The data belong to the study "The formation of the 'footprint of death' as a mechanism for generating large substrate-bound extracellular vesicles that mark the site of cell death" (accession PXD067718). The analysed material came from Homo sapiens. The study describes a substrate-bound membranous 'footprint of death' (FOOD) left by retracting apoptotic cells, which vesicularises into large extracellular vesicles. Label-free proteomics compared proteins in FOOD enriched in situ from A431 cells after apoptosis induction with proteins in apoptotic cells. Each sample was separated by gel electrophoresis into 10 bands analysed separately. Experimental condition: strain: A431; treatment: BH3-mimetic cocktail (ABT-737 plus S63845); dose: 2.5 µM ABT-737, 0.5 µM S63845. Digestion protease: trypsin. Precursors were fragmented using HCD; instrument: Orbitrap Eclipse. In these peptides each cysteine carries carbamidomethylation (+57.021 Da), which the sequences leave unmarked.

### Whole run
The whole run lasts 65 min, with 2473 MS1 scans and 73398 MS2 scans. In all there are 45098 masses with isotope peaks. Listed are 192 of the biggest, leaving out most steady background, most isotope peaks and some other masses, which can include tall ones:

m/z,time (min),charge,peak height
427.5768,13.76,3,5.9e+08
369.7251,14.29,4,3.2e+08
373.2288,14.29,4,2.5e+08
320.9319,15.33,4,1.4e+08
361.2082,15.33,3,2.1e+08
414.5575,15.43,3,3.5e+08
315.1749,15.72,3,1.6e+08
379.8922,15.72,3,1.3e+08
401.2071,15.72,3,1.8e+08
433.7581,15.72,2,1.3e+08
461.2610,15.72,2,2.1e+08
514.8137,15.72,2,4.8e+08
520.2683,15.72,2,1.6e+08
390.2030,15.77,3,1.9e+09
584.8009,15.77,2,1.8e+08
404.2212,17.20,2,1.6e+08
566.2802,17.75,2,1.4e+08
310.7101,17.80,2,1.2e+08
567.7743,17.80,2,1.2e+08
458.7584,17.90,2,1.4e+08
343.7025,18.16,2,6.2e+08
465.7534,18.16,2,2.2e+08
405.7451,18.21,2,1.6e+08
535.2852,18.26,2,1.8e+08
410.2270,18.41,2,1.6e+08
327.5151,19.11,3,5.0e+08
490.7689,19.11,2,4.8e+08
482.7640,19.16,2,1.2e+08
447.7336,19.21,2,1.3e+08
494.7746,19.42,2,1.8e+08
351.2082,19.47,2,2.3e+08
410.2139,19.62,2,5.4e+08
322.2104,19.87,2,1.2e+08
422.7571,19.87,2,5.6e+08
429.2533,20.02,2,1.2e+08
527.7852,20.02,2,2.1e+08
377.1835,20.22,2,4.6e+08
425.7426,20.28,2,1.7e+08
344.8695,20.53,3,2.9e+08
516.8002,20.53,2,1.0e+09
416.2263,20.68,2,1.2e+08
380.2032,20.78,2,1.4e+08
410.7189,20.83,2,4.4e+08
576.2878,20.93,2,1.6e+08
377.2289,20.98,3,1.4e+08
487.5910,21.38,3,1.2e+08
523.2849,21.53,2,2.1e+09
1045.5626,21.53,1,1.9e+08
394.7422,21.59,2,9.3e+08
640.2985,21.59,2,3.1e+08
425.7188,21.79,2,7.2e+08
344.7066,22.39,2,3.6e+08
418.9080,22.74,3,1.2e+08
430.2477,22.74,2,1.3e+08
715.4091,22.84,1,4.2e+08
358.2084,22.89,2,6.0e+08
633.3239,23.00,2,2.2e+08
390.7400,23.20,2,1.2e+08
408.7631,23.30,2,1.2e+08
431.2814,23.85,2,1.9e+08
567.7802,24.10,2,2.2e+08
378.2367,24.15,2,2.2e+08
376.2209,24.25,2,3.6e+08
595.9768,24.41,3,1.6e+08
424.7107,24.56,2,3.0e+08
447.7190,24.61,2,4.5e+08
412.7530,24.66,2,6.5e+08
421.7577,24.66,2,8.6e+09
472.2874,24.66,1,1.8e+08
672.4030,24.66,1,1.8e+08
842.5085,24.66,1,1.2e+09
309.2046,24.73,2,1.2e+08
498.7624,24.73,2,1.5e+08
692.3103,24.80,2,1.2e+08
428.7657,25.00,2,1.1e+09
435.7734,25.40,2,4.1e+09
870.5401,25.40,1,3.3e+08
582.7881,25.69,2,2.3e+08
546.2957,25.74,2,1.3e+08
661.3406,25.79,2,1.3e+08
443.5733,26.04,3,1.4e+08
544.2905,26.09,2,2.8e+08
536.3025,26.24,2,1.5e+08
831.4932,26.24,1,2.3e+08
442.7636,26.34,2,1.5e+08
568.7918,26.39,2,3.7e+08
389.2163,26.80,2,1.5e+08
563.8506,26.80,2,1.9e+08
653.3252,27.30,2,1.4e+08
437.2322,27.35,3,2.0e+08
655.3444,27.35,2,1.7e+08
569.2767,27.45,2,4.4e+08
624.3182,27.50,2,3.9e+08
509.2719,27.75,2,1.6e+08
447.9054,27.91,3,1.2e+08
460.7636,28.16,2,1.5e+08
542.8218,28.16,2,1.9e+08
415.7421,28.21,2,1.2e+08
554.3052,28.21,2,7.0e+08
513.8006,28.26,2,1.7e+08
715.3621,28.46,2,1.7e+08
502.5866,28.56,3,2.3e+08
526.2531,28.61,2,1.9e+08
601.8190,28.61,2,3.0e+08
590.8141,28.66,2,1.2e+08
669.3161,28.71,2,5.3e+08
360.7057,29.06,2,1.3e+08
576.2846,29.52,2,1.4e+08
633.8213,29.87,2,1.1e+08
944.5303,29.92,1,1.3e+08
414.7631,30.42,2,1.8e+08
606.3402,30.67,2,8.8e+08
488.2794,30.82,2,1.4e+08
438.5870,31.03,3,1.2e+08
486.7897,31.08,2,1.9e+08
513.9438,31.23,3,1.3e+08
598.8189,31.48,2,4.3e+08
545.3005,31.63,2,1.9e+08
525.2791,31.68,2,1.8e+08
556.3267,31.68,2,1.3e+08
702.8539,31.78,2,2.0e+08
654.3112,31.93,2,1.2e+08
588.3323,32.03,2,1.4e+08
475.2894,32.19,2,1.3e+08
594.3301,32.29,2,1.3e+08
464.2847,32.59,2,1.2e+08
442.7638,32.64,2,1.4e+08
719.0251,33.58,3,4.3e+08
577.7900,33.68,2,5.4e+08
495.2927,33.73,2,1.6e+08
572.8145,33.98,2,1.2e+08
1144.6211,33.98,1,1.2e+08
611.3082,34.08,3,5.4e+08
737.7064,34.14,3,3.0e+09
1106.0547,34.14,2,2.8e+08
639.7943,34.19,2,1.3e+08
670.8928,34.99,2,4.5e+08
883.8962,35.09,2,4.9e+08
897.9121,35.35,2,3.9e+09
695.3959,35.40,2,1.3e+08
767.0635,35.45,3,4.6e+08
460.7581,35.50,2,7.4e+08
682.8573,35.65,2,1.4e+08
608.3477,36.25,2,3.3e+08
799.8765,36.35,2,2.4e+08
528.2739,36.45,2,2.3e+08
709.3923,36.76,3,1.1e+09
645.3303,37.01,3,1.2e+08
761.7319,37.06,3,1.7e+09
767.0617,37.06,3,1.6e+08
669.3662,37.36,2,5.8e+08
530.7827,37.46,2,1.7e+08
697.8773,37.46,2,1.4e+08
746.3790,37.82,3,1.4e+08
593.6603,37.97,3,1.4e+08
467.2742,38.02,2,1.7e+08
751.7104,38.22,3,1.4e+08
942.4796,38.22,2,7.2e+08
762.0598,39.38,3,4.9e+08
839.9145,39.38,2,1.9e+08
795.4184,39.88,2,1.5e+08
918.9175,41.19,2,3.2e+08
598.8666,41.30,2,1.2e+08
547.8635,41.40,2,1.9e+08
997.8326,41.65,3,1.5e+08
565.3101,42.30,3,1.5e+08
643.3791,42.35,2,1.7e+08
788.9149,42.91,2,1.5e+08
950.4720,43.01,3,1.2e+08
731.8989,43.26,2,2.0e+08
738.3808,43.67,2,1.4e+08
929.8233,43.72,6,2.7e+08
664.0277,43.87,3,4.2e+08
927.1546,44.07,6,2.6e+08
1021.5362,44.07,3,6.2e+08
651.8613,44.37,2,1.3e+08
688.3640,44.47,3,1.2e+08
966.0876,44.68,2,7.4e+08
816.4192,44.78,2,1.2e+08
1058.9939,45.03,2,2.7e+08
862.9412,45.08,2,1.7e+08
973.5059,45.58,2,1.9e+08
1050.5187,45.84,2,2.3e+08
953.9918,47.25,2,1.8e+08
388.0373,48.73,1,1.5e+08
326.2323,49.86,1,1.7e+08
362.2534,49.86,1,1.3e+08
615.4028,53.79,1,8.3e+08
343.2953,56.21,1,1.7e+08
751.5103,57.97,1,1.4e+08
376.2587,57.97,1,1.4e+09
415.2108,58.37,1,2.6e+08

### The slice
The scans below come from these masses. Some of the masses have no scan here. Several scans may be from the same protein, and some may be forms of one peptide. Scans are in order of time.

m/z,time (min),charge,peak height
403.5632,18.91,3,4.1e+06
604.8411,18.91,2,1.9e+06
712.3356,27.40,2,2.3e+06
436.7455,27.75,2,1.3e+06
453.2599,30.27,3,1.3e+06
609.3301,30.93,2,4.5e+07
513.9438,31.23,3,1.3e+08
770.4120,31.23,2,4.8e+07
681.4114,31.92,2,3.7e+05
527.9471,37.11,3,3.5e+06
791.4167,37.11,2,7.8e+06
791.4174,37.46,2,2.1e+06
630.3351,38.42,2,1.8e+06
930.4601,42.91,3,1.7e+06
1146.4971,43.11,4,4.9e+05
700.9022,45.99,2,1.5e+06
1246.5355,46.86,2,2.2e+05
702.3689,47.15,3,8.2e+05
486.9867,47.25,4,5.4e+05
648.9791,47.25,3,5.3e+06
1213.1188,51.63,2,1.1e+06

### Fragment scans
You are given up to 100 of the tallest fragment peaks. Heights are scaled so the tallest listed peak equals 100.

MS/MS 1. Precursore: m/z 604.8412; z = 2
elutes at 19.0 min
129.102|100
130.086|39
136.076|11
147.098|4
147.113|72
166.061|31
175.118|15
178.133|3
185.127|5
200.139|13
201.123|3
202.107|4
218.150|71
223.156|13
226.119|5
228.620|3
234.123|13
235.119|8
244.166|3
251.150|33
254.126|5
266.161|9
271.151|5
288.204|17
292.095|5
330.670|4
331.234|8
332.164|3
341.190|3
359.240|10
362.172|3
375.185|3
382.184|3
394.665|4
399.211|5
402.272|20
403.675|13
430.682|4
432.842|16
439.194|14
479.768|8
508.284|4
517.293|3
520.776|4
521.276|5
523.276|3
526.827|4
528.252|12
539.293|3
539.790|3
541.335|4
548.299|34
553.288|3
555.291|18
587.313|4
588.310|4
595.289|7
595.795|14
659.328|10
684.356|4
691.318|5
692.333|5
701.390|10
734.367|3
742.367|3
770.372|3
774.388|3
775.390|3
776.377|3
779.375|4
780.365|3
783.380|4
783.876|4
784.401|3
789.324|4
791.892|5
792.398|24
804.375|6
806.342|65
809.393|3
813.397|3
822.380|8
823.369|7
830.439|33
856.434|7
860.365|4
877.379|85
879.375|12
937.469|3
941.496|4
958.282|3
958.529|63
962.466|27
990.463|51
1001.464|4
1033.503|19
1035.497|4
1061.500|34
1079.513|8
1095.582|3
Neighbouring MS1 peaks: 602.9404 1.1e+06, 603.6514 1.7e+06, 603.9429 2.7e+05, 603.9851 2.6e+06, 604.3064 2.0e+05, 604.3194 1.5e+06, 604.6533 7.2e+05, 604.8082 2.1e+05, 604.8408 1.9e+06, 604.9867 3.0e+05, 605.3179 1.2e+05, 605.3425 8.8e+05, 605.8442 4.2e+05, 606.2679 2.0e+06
Match: IHKELNDLAR, almost certain
Protein: Ubiquitin-conjugating enzyme E2 D2 (UBE2D2, P62837)
Peak identities:
* 175.118 = y1
* 359.240 = y3
* 588.310 = y5
* 701.390 = y6
* 830.439 = y7
* 958.529 = y8
* 479.768 = y8^2
* 1095.582 = y9
* 548.299 = y9^2
* 251.150 = b2
* 508.284 = b4
* 684.356 = y6-NH3
* 813.397 = y7-NH3
* 941.496 = y8-NH3
* 539.293 = y9-H2O^2
* 539.790 = y9-NH3^2
* 223.156 = a2

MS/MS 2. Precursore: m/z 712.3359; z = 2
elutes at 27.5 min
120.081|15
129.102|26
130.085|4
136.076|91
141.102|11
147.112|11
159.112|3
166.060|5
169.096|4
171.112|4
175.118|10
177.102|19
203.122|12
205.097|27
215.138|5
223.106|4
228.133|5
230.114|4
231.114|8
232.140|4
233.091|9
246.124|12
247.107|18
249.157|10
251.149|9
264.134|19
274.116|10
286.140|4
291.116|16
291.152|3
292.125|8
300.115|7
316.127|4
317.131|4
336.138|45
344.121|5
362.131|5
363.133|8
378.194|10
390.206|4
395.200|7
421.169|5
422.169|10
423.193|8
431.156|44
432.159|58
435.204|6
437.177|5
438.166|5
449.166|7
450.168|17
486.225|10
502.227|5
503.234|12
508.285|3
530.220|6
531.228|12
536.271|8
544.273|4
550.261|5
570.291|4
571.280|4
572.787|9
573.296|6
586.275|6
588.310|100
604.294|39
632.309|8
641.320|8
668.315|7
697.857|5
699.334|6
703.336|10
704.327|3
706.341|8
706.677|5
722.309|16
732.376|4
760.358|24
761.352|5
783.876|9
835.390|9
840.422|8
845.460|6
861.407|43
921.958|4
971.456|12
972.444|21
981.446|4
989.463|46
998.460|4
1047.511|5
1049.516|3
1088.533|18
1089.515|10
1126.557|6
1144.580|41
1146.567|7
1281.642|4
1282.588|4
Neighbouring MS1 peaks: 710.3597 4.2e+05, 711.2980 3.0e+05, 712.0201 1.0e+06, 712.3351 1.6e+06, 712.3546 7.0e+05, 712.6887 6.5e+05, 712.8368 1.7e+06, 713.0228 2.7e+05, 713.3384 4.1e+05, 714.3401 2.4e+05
Match: GFMVQTGDPTGTGR, almost certain
Protein: Peptidyl-prolyl cis-trans isomerase-like 3 (PPIL3, Q9H2H8)
Peak identities:
* 175.118 = y1
* 232.140 = y2
* 390.206 = y4
* 588.310 = y6
* 703.336 = y7
* 760.358 = y8
* 861.407 = y9
* 989.463 = y10
* 1088.533 = y11
* 205.097 = b2
* 336.138 = b3
* 435.204 = b4
* 571.280 = y6-NH3
* 971.456 = y10-H2O
* 972.444 = y10-NH3
* 486.225 = y10-H2O^2
* 177.102 = a2
* 120.081 = immonium F

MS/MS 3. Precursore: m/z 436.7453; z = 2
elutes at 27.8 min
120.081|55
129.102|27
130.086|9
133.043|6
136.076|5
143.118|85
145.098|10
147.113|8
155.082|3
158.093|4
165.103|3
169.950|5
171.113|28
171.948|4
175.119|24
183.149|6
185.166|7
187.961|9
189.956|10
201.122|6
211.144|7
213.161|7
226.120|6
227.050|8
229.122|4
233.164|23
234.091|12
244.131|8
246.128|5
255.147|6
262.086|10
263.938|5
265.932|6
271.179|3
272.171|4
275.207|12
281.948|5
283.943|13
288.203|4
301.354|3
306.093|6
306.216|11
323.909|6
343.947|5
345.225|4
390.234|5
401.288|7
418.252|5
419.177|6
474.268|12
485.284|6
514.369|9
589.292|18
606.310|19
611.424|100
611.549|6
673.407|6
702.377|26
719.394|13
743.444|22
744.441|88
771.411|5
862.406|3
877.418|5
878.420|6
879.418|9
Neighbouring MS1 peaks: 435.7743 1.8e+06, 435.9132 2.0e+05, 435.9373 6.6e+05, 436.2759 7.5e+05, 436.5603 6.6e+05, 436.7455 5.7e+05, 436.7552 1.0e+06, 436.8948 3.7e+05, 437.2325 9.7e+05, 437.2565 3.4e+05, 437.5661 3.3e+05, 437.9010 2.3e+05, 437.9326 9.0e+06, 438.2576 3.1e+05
Match: AVLDELGR, almost certain
Protein: Endoribonuclease YbeY (YBEY, P58557)
Peak identities:
* 175.119 = y1
* 345.225 = y3
* 474.268 = y4
* 589.292 = y5
* 702.377 = y6
* 171.113 = b2
* 158.093 = y1-NH3
* 229.122 = y4-NH3^2
* 143.118 = a2
Further peaks fit a co-eluting peptide: AVLFCLSEDKK/3 at m/z 437.23, with y1 147.113, y2 275.207, y3 390.234, y5 606.310, y6 719.394, y7 879.418

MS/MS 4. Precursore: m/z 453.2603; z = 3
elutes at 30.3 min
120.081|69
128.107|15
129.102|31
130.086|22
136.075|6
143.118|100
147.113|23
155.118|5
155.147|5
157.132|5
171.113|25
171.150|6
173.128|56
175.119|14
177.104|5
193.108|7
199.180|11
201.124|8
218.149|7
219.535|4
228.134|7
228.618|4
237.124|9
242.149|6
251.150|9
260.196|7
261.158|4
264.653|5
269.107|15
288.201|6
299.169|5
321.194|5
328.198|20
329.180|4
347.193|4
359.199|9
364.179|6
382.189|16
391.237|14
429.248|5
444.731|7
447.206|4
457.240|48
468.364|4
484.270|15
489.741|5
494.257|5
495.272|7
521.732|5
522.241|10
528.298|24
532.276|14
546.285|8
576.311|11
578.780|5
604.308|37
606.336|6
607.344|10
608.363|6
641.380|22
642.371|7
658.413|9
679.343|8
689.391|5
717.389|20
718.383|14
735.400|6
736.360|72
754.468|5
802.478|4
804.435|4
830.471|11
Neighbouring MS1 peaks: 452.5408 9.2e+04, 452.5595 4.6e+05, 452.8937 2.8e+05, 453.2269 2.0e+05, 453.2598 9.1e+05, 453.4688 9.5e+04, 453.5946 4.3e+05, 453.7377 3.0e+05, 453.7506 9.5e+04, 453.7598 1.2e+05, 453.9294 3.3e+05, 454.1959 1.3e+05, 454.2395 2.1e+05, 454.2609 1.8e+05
Match: (-17.03)-QLFRIIQMPTK, highly likely
Protein: TBC1 domain family member 31 (TBC1D31, Q96DN5)
Peak identities:
* 147.113 = y1
* 604.308 = y5
* 717.389 = y6
* 359.199 = y6^2
* 830.471 = y7
* 528.298 = b4
* 264.653 = b4^2
* 641.380 = b5
* 321.194 = b5^2
* 754.468 = b6
* 606.336 = b10^2
* 129.102 = y1-H2O
* 130.086 = y1-NH3
* 120.081 = immonium F
Further peaks fit a co-eluting peptide: GLGFDEIR/2 at m/z 453.74, with b2 171.113, y1 175.119, b3 228.134, y2 288.201, y4 532.276, y5 679.343, y6 736.360

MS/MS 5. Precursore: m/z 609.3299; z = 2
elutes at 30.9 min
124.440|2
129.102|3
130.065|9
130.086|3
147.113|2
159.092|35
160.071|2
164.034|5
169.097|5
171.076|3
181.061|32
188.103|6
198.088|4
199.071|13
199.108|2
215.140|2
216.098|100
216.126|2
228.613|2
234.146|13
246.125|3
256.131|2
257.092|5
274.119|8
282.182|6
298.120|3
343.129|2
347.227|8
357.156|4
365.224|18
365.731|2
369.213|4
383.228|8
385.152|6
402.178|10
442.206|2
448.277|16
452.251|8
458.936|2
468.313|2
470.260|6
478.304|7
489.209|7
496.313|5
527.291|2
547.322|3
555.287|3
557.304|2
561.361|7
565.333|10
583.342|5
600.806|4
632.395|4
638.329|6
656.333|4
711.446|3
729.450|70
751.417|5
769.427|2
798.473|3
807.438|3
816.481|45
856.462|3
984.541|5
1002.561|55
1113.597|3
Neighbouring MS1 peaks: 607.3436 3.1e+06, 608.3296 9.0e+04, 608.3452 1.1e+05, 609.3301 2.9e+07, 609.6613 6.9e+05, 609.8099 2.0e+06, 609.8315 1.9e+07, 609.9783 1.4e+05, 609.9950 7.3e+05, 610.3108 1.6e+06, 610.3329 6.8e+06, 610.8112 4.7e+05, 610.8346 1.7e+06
Match: SQWSPALTISK, almost certain
Protein: Ubiquitin-conjugating enzyme E2 D2 (UBE2D2, P62837) (or a close relative)
Peak identities:
* 147.113 = y1
* 234.146 = y2
* 347.227 = y3
* 448.277 = y4
* 561.361 = y5
* 632.395 = y6
* 729.450 = y7
* 365.224 = y7^2
* 816.481 = y8
* 1002.561 = y9
* 216.098 = b2
* 402.178 = b3
* 489.209 = b4
* 129.102 = y1-H2O
* 130.086 = y1-NH3
* 711.446 = y7-H2O
* 798.473 = y8-H2O
* 984.541 = y9-H2O
* 1113.597 = y10-NH3
* 557.304 = y10-NH3^2
* 198.088 = b2-H2O
* 199.071 = b2-NH3
* 385.152 = b3-NH3
* 188.103 = a2
* 169.097 = int. PA
* 215.140 = int. LT
* 246.125 = int. WS-CO
* 256.131 = int. SPA
* 274.119 = int. WS
* 282.182 = int. PAL
* 369.213 = int. SPAL
* 383.228 = int. PALT
* 442.206 = int. WSPA
* 496.313 = int. PALTI
* 583.342 = int. PALTIS
* 159.092 = immonium W

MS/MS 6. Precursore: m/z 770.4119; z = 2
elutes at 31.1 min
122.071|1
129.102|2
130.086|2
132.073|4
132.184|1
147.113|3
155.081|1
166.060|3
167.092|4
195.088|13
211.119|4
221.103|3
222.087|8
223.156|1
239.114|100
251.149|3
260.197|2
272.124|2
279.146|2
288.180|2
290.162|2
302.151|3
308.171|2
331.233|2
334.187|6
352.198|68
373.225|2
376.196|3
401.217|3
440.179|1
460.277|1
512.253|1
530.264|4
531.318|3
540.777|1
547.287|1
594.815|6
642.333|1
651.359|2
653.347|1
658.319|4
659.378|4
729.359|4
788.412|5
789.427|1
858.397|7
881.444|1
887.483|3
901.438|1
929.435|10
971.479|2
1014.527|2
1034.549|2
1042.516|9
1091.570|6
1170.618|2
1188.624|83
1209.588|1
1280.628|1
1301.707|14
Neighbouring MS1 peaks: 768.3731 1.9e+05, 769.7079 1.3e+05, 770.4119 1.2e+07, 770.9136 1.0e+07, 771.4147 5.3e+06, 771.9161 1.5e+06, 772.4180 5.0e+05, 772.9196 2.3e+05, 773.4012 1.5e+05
Match: THLPGFVEQAEALK, almost certain
Protein: Peroxiredoxin-5, mitochondrial (PRDX5, P30044)
Peak identities:
* 147.113 = y1
* 260.197 = y2
* 331.233 = y3
* 460.277 = y4
* 531.318 = y5
* 659.378 = y6
* 788.412 = y7
* 887.483 = y8
* 1034.549 = y9
* 1091.570 = y10
* 1188.624 = y11
* 594.815 = y11^2
* 1301.707 = y12
* 651.359 = y12^2
* 239.114 = b2
* 352.198 = b3
* 881.444 = b8
* 540.777 = b10^2
* 1209.588 = b11
* 1280.628 = b12
* 129.102 = y1-H2O
* 130.086 = y1-NH3
* 1170.618 = y11-H2O
* 221.103 = b2-H2O
* 334.187 = b3-H2O
* 211.119 = a2
* 155.081 = int. PG
* 223.156 = int. HL-CO
* 251.149 = int. HL
* 272.124 = int. AEA
* 302.151 = int. PGF
* 401.217 = int. PGFV
* 530.264 = int. PGFVE
* 658.319 = int. PGFVEQ

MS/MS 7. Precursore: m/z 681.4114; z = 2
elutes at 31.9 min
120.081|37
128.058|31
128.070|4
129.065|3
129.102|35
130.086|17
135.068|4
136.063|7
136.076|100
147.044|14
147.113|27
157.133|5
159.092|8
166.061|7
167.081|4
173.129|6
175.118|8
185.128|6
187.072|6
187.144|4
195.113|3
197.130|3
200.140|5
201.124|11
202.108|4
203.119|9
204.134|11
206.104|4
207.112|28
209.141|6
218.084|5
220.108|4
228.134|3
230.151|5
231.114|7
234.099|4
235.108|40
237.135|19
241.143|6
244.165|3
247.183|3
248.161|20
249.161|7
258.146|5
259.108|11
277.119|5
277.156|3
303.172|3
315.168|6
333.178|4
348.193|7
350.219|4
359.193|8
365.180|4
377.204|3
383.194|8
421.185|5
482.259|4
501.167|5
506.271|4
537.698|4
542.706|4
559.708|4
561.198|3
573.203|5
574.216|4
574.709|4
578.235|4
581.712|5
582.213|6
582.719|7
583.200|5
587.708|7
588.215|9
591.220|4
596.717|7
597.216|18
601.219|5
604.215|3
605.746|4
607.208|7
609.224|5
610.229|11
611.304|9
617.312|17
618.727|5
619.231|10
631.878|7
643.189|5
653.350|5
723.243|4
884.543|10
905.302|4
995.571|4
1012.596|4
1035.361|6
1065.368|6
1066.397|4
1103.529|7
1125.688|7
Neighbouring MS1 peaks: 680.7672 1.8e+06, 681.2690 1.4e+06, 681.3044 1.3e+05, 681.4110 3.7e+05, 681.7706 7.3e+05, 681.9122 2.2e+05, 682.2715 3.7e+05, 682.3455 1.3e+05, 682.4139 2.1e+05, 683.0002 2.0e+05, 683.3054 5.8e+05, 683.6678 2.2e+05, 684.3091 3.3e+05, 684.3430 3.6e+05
Match: VHIQPVITDLVK, highly likely
Protein: Methyltransferase HEMK2 (HEMK2, Q9Y5N5)
Peak identities:
* 147.113 = y1
* 884.543 = y8
* 1012.596 = y9
* 1125.688 = y10
* 631.878 = y11^2
* 237.135 = b2
* 350.219 = b3
* 129.102 = y1-H2O
* 130.086 = y1-NH3
* 995.571 = y9-NH3
* 209.141 = a2

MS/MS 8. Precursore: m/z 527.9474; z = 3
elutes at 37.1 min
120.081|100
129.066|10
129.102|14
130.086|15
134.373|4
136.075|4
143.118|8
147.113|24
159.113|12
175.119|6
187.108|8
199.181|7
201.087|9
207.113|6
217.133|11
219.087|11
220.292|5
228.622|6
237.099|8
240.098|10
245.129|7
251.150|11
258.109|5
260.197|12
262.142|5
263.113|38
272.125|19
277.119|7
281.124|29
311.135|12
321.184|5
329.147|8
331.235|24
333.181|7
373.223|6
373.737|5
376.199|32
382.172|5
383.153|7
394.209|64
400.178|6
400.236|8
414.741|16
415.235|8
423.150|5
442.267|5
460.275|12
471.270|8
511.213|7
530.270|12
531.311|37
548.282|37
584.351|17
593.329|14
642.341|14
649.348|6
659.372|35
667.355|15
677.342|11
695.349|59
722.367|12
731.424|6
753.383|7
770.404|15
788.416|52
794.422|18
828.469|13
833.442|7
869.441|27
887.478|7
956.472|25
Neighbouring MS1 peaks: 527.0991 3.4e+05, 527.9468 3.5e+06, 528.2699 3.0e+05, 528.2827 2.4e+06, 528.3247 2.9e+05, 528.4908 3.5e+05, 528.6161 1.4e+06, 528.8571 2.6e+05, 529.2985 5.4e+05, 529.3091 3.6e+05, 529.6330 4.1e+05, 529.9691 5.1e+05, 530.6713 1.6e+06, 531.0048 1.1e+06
Relative to scan 6, this peptide measures about 42.01 Da heavier. Recurring here: scan 6's y1, y2, y3, y4, y5, y6, y7 and y8. Moved by the same mass: scan 6's b2 to 281.124, b3 to 394.209.
Match: (+42.01)-THLPGFVEQAEALK, highly likely
Protein: Peroxiredoxin-5, mitochondrial (PRDX5, P30044)
Peak identities:
* 147.113 = y1
* 260.197 = y2
* 331.235 = y3
* 460.275 = y4
* 531.311 = y5
* 659.372 = y6
* 788.416 = y7
* 887.478 = y8
* 281.124 = b2
* 394.209 = b3
* 548.282 = b5
* 695.349 = b6
* 794.422 = b7
* 129.102 = y1-H2O
* 130.086 = y1-NH3
* 442.267 = y4-H2O
* 642.341 = y6-NH3
* 321.184 = y6-H2O^2
* 770.404 = y7-H2O
* 263.113 = b2-H2O
* 376.199 = b3-H2O
* 530.270 = b5-H2O
* 677.342 = b6-H2O
* 667.355 = a6
* 201.087 = int. AE
* 240.098 = int. EQ-H2O
* 251.150 = int. HL
* 258.109 = int. EQ
* 272.125 = int. AEA
* 311.135 = int. EQA-H2O
* 329.147 = int. EQA
* 415.235 = int. LPGF
* 120.081 = immonium F

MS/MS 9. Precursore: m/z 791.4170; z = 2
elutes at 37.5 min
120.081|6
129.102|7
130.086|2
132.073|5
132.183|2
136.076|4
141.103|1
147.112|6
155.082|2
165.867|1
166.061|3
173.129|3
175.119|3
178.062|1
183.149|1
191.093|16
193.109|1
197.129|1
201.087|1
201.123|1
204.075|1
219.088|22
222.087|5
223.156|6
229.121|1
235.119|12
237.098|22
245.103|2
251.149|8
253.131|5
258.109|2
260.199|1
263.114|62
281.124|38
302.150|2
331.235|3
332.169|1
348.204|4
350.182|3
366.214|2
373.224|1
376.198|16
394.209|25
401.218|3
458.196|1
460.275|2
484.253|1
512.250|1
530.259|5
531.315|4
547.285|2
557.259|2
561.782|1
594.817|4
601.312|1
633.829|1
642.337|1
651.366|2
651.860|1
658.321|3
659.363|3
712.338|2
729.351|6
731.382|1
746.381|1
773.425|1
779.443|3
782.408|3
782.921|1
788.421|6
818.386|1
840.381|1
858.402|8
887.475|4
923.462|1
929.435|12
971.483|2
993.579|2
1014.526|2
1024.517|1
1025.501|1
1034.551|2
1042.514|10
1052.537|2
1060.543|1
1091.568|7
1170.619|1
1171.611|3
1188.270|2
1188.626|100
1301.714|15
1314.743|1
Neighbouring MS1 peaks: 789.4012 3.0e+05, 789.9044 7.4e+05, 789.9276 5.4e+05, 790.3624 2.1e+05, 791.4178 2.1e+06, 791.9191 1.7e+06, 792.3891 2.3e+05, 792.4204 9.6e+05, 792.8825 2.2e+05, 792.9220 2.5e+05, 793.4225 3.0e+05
The same neutral mass as scan 8, at another charge and at about the same time. Shared peaks include scan 8's y1, y2, y3, y4, y5, y6, y7 and y8.
Match: (+42.01)-THLPGFVEQAEALK, highly likely
Protein: Peroxiredoxin-5, mitochondrial (PRDX5, P30044)
Peak identities:
* 147.112 = y1
* 260.199 = y2
* 331.235 = y3
* 460.275 = y4
* 531.315 = y5
* 659.363 = y6
* 788.421 = y7
* 887.475 = y8
* 1034.551 = y9
* 1091.568 = y10
* 1188.626 = y11
* 594.817 = y11^2
* 1301.714 = y12
* 651.366 = y12^2
* 281.124 = b2
* 394.209 = b3
* 923.462 = b8
* 561.782 = b10^2
* 129.102 = y1-H2O
* 130.086 = y1-NH3
* 642.337 = y6-NH3
* 1170.619 = y11-H2O
* 1171.611 = y11-NH3
* 263.114 = b2-H2O
* 376.198 = b3-H2O
* 253.131 = a2
* 366.214 = a3
* 782.408 = precursor-H2O^2
* 155.082 = int. PG
* 201.087 = int. AE
* 223.156 = int. HL-CO
* 251.149 = int. HL
* 258.109 = int. EQ
* 302.150 = int. PGF
* 348.204 = int. HLP
* 401.218 = int. PGFV
* 530.259 = int. PGFVE
* 658.321 = int. PGFVEQ
* 120.081 = immonium F

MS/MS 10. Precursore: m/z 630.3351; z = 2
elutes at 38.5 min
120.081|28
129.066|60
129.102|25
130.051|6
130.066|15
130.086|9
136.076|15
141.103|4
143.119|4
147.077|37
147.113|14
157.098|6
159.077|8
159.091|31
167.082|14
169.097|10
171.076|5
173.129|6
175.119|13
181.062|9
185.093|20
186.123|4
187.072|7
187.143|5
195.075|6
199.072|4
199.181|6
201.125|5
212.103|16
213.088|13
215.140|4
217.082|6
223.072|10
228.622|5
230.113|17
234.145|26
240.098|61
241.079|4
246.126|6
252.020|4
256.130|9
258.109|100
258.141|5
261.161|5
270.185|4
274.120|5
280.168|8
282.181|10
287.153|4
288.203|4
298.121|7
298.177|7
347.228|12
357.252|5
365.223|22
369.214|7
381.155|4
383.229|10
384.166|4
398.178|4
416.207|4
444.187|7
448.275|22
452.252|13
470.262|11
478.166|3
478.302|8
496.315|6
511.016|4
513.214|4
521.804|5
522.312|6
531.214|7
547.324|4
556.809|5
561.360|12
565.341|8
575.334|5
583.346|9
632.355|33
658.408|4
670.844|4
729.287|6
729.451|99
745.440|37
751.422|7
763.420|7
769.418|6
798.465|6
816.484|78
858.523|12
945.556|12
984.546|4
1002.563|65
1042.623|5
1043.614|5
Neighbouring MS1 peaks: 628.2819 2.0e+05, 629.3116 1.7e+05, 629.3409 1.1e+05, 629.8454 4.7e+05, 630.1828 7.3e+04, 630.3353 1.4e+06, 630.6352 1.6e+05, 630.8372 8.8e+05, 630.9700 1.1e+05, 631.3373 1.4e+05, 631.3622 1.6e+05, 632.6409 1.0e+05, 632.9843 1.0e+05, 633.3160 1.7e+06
Against scan 5, the neutral mass is about 42.01 Da heavier. Recurring here: that scan's y2, y3, y4, y5, y7, y7^2, y8 and y9. Shifted by that mass: that scan's b2 to 258.109, b3 to 444.187, b4 to 531.214.
Match: (+42.01)-SQWSPALTISK, highly likely
Protein: Ubiquitin-conjugating enzyme E2 D2 (UBE2D2, P62837) (or a close relative)
Peak identities:
* 147.113 = y1
* 234.145 = y2
* 347.228 = y3
* 448.275 = y4
* 561.360 = y5
* 729.451 = y7
* 365.223 = y7^2
* 816.484 = y8
* 1002.563 = y9
* 130.051 = b1
* 258.109 = b2
* 444.187 = b3
* 531.214 = b4
* 129.102 = y1-H2O
* 130.086 = y1-NH3
* 798.465 = y8-H2O
* 984.546 = y9-H2O
* 556.809 = y10-H2O^2
* 240.098 = b2-H2O
* 241.079 = b2-NH3
* 513.214 = b4-H2O
* 230.113 = a2
* 141.103 = int. PA-CO
* 157.098 = int. SP-CO
* 167.082 = int. SP-H2O
* 169.097 = int. PA
* 173.129 = int. IS-CO
* 185.093 = int. SP
* 187.143 = int. LT-CO
* 201.125 = int. IS
* 215.140 = int. LT
* 246.126 = int. WS-CO
* 256.130 = int. SPA
* 274.120 = int. WS
* 282.181 = int. PAL
* 369.214 = int. SPAL
* 383.229 = int. PALT
* 496.315 = int. PALTI
* 583.346 = int. PALTIS
* 159.091 = immonium W

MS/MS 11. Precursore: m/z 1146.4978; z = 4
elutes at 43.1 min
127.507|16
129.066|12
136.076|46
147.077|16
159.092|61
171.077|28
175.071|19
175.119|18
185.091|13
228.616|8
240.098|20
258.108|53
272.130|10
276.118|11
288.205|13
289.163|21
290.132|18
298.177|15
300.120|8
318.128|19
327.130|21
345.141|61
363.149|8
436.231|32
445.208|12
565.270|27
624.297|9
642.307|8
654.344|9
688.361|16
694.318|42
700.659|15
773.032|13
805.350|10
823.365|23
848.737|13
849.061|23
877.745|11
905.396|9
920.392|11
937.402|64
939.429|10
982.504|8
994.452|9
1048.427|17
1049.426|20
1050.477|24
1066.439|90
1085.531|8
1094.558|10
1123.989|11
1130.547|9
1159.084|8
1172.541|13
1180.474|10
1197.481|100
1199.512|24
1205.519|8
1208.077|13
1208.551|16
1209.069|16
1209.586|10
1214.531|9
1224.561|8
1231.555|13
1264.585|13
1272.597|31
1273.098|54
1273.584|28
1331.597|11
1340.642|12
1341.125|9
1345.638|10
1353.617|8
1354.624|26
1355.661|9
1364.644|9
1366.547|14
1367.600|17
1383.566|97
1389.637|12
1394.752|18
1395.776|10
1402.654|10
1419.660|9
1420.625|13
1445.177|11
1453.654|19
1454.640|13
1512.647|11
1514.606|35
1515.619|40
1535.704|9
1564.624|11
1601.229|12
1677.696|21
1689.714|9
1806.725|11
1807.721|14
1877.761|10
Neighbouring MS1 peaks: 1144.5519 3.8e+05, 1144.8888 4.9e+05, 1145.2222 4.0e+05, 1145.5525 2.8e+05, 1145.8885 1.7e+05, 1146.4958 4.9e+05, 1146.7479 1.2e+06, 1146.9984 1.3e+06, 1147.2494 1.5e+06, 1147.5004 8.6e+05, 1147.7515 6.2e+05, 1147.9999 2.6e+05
Match: SSTSPSIINEDVIINGHSHEDDNPFAEYMWMENEEEFNR, almost certain
Protein: Polyadenylate-binding protein-interacting protein 2 (PAIP2, Q9BPZ3)
Peak identities:
* 175.119 = y1
* 289.163 = y2
* 436.231 = y3
* 565.270 = y4
* 694.318 = y5
* 823.365 = y6
* 937.402 = y7
* 1066.439 = y8
* 1197.481 = y9
* 1383.566 = y10
* 1514.606 = y11
* 1677.696 = y12
* 1806.725 = y13
* 1877.761 = y14
* 1366.547 = y21^2
* 175.071 = b2
* 276.118 = b3
* 363.149 = b4
* 1231.555 = b23^2
* 1353.617 = b25^2
* 1453.654 = b27^2
* 272.130 = y2-NH3
* 805.350 = y6-H2O
* 920.392 = y7-NH3
* 1048.427 = y8-H2O
* 1049.426 = y8-NH3
* 1180.474 = y9-NH3
* 258.108 = b3-H2O
* 345.141 = b4-H2O
* 642.307 = b7-H2O
* 147.077 = a2
* 185.091 = int. SP
* 290.132 = int. MW-CO
* 298.177 = int. PSI
* 318.128 = int. MW
* 327.130 = int. DNP
* 445.208 = int. PFAE
* 654.344 = int. PSIINE
* 136.076 = immonium Y
* 159.092 = immonium W
* 1515.619 = y11 isotope
* 1807.721 = y13 isotope

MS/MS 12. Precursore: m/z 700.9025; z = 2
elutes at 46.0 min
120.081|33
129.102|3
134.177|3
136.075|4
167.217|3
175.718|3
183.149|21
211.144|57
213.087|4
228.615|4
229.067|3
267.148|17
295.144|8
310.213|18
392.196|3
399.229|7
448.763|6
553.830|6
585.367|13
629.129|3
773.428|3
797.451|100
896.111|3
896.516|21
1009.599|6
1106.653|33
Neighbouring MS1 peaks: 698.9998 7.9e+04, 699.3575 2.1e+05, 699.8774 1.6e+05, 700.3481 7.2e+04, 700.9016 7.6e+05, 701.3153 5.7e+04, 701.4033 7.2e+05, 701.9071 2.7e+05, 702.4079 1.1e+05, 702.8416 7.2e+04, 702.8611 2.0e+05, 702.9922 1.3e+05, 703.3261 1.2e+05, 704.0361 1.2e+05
Match: FFPLVPDLLSPR, highly likely
Protein: Methyltransferase HEMK2 (HEMK2, Q9Y5N5)
Peak identities:
* 585.367 = y5
* 797.451 = y7
* 399.229 = y7^2
* 896.516 = y8
* 448.763 = y8^2
* 1009.599 = y9
* 1106.653 = y10
* 553.830 = y10^2
* 295.144 = b2
* 392.196 = b3
* 267.148 = a2
* 183.149 = int. PL-CO
* 211.144 = int. PL
* 213.087 = int. PD
* 310.213 = int. PLV
* 120.081 = immonium F

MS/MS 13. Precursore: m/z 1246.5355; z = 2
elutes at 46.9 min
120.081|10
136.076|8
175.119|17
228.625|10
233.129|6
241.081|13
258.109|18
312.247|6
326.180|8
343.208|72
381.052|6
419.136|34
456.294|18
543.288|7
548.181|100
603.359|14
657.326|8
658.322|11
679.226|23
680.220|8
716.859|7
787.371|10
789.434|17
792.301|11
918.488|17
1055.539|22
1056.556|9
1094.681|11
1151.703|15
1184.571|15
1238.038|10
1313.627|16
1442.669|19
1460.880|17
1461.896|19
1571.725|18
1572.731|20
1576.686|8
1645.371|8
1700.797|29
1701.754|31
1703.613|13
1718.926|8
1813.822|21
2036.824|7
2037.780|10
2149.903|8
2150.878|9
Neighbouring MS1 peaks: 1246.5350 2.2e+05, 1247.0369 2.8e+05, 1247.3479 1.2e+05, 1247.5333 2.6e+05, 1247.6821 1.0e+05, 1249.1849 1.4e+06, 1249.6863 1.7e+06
Match: CFQ(-17.03)EMLEEEEEHEWFIPAR, more likely than not
Protein: Polyadenylate-binding protein-interacting protein 2 (PAIP2, Q9BPZ3), if the peptide is right
Peak identities:
* 175.119 = y1
* 343.208 = y3
* 456.294 = y4
* 603.359 = y5
* 789.434 = y6
* 918.488 = y7
* 1055.539 = y8
* 1184.571 = y9
* 1313.627 = y10
* 657.326 = y10^2
* 1442.669 = y11
* 1571.725 = y12
* 1813.822 = y14
* 419.136 = b3
* 548.181 = b4
* 679.226 = b5
* 792.301 = b6
* 1703.613 = b13
* 326.180 = y3-NH3
* 1238.038 = precursor-NH3^2
* 241.081 = int. Q(-17.03)E
* 120.081 = immonium F
* 1572.731 = y12 isotope

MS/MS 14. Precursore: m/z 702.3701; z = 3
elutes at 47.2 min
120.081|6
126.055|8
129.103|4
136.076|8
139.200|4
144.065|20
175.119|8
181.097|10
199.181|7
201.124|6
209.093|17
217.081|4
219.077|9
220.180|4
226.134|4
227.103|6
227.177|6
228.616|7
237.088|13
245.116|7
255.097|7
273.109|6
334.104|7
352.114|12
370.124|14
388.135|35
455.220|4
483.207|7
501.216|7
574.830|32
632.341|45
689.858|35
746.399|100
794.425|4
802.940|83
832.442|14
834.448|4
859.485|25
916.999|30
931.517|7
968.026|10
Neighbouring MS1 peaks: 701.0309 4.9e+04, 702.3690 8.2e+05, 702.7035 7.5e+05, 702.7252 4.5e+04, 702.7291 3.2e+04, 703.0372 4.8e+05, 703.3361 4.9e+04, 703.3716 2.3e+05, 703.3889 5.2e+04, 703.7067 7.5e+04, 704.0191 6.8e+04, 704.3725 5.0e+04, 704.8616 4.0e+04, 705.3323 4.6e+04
Match: (+42.01)-ETDLLLDDSLVSIFGNRR, less likely
Protein: Peroxiredoxin-5, mitochondrial (PRDX5, P30044), if the peptide is right
Peak identities:
* 175.119 = y1
* 574.830 = y10^2
* 632.341 = y11^2
* 689.858 = y12^2
* 746.399 = y13^2
* 802.940 = y14^2
* 859.485 = y15^2
* 916.999 = y16^2
* 273.109 = b2
* 388.135 = b3
* 501.216 = b4
* 832.442 = y7-NH3
* 931.517 = y8-NH3
* 794.425 = y14-NH3^2
* 255.097 = b2-H2O
* 370.124 = b3-H2O
* 483.207 = b4-H2O
* 144.065 = a1
* 245.116 = a2
* 199.181 = int. LL-CO
* 201.124 = int. SL
* 217.081 = int. TD
* 227.177 = int. LL
* 120.081 = immonium F

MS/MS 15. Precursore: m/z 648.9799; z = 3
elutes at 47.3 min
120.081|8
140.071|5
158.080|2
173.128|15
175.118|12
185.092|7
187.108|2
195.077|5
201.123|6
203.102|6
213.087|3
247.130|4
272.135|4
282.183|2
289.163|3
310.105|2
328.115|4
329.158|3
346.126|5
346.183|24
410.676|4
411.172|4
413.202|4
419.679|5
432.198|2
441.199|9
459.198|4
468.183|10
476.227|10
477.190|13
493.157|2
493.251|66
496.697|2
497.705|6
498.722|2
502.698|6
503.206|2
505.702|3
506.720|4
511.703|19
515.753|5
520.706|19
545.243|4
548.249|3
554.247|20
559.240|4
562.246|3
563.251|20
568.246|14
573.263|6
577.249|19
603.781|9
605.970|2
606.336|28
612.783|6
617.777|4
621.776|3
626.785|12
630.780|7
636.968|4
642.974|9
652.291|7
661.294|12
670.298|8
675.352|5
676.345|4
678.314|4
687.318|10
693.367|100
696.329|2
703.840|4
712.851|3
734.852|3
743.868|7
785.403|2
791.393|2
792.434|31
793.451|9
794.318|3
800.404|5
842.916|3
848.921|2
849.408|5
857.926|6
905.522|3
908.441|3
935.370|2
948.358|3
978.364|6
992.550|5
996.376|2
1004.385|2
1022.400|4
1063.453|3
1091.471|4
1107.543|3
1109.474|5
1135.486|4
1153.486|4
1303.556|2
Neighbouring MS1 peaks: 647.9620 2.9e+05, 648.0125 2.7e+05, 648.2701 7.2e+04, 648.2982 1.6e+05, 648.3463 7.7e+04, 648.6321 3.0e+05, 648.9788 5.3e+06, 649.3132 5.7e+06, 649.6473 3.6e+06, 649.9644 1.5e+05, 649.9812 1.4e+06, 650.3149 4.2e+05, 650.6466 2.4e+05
Match: ETDLLLDDSLVSIFGNR with a calcium ion in place of two protons (+37.947 Da) (unlocalised), highly likely
Protein: Peroxiredoxin-5, mitochondrial (PRDX5, P30044)
Peak identities:
* 175.118 = y1
* 289.163 = y2
* 346.183 = y3
* 493.251 = y4
* 247.130 = y4^2
* 606.336 = y5
* 693.367 = y6
* 792.434 = y7
* 905.522 = y8
* 992.550 = y9
* 573.263 = y10^2
* 630.780 = y11^2
* 687.318 = y12^2
* 743.868 = y13^2
* 857.926 = y15^2
* 908.441 = y16^2
* 346.126 = b3
* 800.404 = b7
* 1153.486 = b10
* 272.135 = y2-NH3
* 329.158 = y3-NH3
* 476.227 = y4-NH3
* 675.352 = y6-H2O
* 676.345 = y6-NH3
* 621.776 = y11-H2O^2
* 678.314 = y12-H2O^2
* 734.852 = y13-H2O^2
* 791.393 = y14-H2O^2
* 848.921 = y15-H2O^2
* 849.408 = y15-NH3^2
* 213.087 = b2-H2O
* 328.115 = b3-H2O
* 441.199 = b4-H2O
* 935.370 = b8-H2O
* 1022.400 = b9-H2O
* 1135.486 = b10-H2O
* 203.102 = a2
* 642.974 = precursor-H2O^3
* 173.128 = int. SL-CO
* 187.108 = int. VS
* 201.123 = int. SL
* 120.081 = immonium F

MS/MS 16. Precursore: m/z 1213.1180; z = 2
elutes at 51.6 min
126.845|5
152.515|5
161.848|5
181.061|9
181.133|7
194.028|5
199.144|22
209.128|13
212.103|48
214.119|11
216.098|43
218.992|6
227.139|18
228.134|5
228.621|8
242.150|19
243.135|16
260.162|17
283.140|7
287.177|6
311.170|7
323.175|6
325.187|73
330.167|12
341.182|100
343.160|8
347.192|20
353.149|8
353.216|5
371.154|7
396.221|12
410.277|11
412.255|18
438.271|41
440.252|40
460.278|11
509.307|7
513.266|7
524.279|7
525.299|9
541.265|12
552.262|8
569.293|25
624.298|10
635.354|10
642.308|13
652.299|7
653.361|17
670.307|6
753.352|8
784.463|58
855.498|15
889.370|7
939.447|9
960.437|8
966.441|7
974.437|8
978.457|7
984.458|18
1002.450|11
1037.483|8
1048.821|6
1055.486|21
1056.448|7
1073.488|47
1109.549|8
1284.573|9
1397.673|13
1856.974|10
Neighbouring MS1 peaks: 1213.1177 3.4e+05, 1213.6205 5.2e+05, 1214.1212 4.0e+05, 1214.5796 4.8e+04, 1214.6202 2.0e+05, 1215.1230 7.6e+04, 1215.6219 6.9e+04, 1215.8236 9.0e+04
Match: (+42.01)-ALNVEPDGTGLTCSLAPNIISQL, highly likely
Protein: Peroxiredoxin-5, mitochondrial (PRDX5, P30044)
Peak identities:
* 260.162 = y2
* 347.192 = y3
* 460.278 = y4
* 784.463 = y7
* 855.498 = y8
* 227.139 = b2
* 341.182 = b3
* 440.252 = b4
* 569.293 = b5
* 939.447 = b9
* 1109.549 = b11
* 242.150 = y2-H2O
* 243.135 = y2-NH3
* 330.167 = y3-NH3
* 209.128 = b2-H2O
* 323.175 = b3-H2O
* 552.262 = b5-NH3
* 978.457 = b10-H2O
* 199.144 = a2
* 412.255 = a4
* 216.098 = int. GTG
* 283.140 = int. APN
* 325.187 = int. PNI
* 343.160 = int. NVE
* 371.154 = int. PDGT
* 438.271 = int. PNII
* 541.265 = int. PDGTGL
* 653.361 = int. PNIISQ

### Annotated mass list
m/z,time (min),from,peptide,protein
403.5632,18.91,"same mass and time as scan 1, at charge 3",IHKELNDLAR,UBE2D2
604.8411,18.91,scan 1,IHKELNDLAR,UBE2D2
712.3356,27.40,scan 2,GFMVQTGDPTGTGR,PPIL3
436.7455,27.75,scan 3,AVLDELGR,YBEY
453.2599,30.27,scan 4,(-17.03)-QLFRIIQMPTK,TBC1D31
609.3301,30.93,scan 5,SQWSPALTISK,UBE2D2 (or a close relative)
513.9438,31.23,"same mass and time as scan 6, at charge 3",THLPGFVEQAEALK,PRDX5
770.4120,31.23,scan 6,THLPGFVEQAEALK,PRDX5
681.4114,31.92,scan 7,VHIQPVITDLVK,HEMK2
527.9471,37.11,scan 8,(+42.01)-THLPGFVEQAEALK,PRDX5
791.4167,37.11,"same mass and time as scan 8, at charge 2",(+42.01)-THLPGFVEQAEALK,PRDX5
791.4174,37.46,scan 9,(+42.01)-THLPGFVEQAEALK,PRDX5
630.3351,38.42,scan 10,(+42.01)-SQWSPALTISK,UBE2D2 (or a close relative)
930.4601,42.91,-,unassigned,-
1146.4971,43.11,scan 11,SSTSPSIINEDVIINGHSHEDDNPFAEYMWMENEEEFNR,PAIP2
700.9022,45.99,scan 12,FFPLVPDLLSPR,HEMK2
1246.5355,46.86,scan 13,CFQ(-17.03)EMLEEEEEHEWFIPAR (uncertain),"PAIP2, if the peptide is right"
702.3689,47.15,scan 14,(+42.01)-ETDLLLDDSLVSIFGNRR (only a guess),"PRDX5, if the peptide is right"
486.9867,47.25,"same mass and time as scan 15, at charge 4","ETDLLLDDSLVSIFGNR plus a calcium ion in place of two protons (+37.947 Da), site not determined",PRDX5
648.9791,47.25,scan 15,ETDLLLDDSLVSIFGNR with a calcium ion in place of two protons (+37.947 Da) (unlocalised),PRDX5
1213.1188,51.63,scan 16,(+42.01)-ALNVEPDGTGLTCSLAPNIISQL,PRDX5

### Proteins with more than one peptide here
- Scans 1, 5 and 10: 2 peptides of Ubiquitin-conjugating enzyme E2 D2 (UBE2D2, P62837). These scans cover residues 6-15 and 91-101 of its 147 residues. 1 of the peptides could also come from a close relative.
- Scans 6, 8, 9, 15 and 16: 3 peptides of Peroxiredoxin-5, mitochondrial (PRDX5, P30044). These scans cover residues 103-116, 160-176 and 192-214 of its 214 residues. Scan 14 may belong here too.
- Scans 7 and 12: 2 peptides of Methyltransferase HEMK2 (HEMK2, Q9Y5N5). These scans cover residues 95-106 and 155-166 of its 214 residues.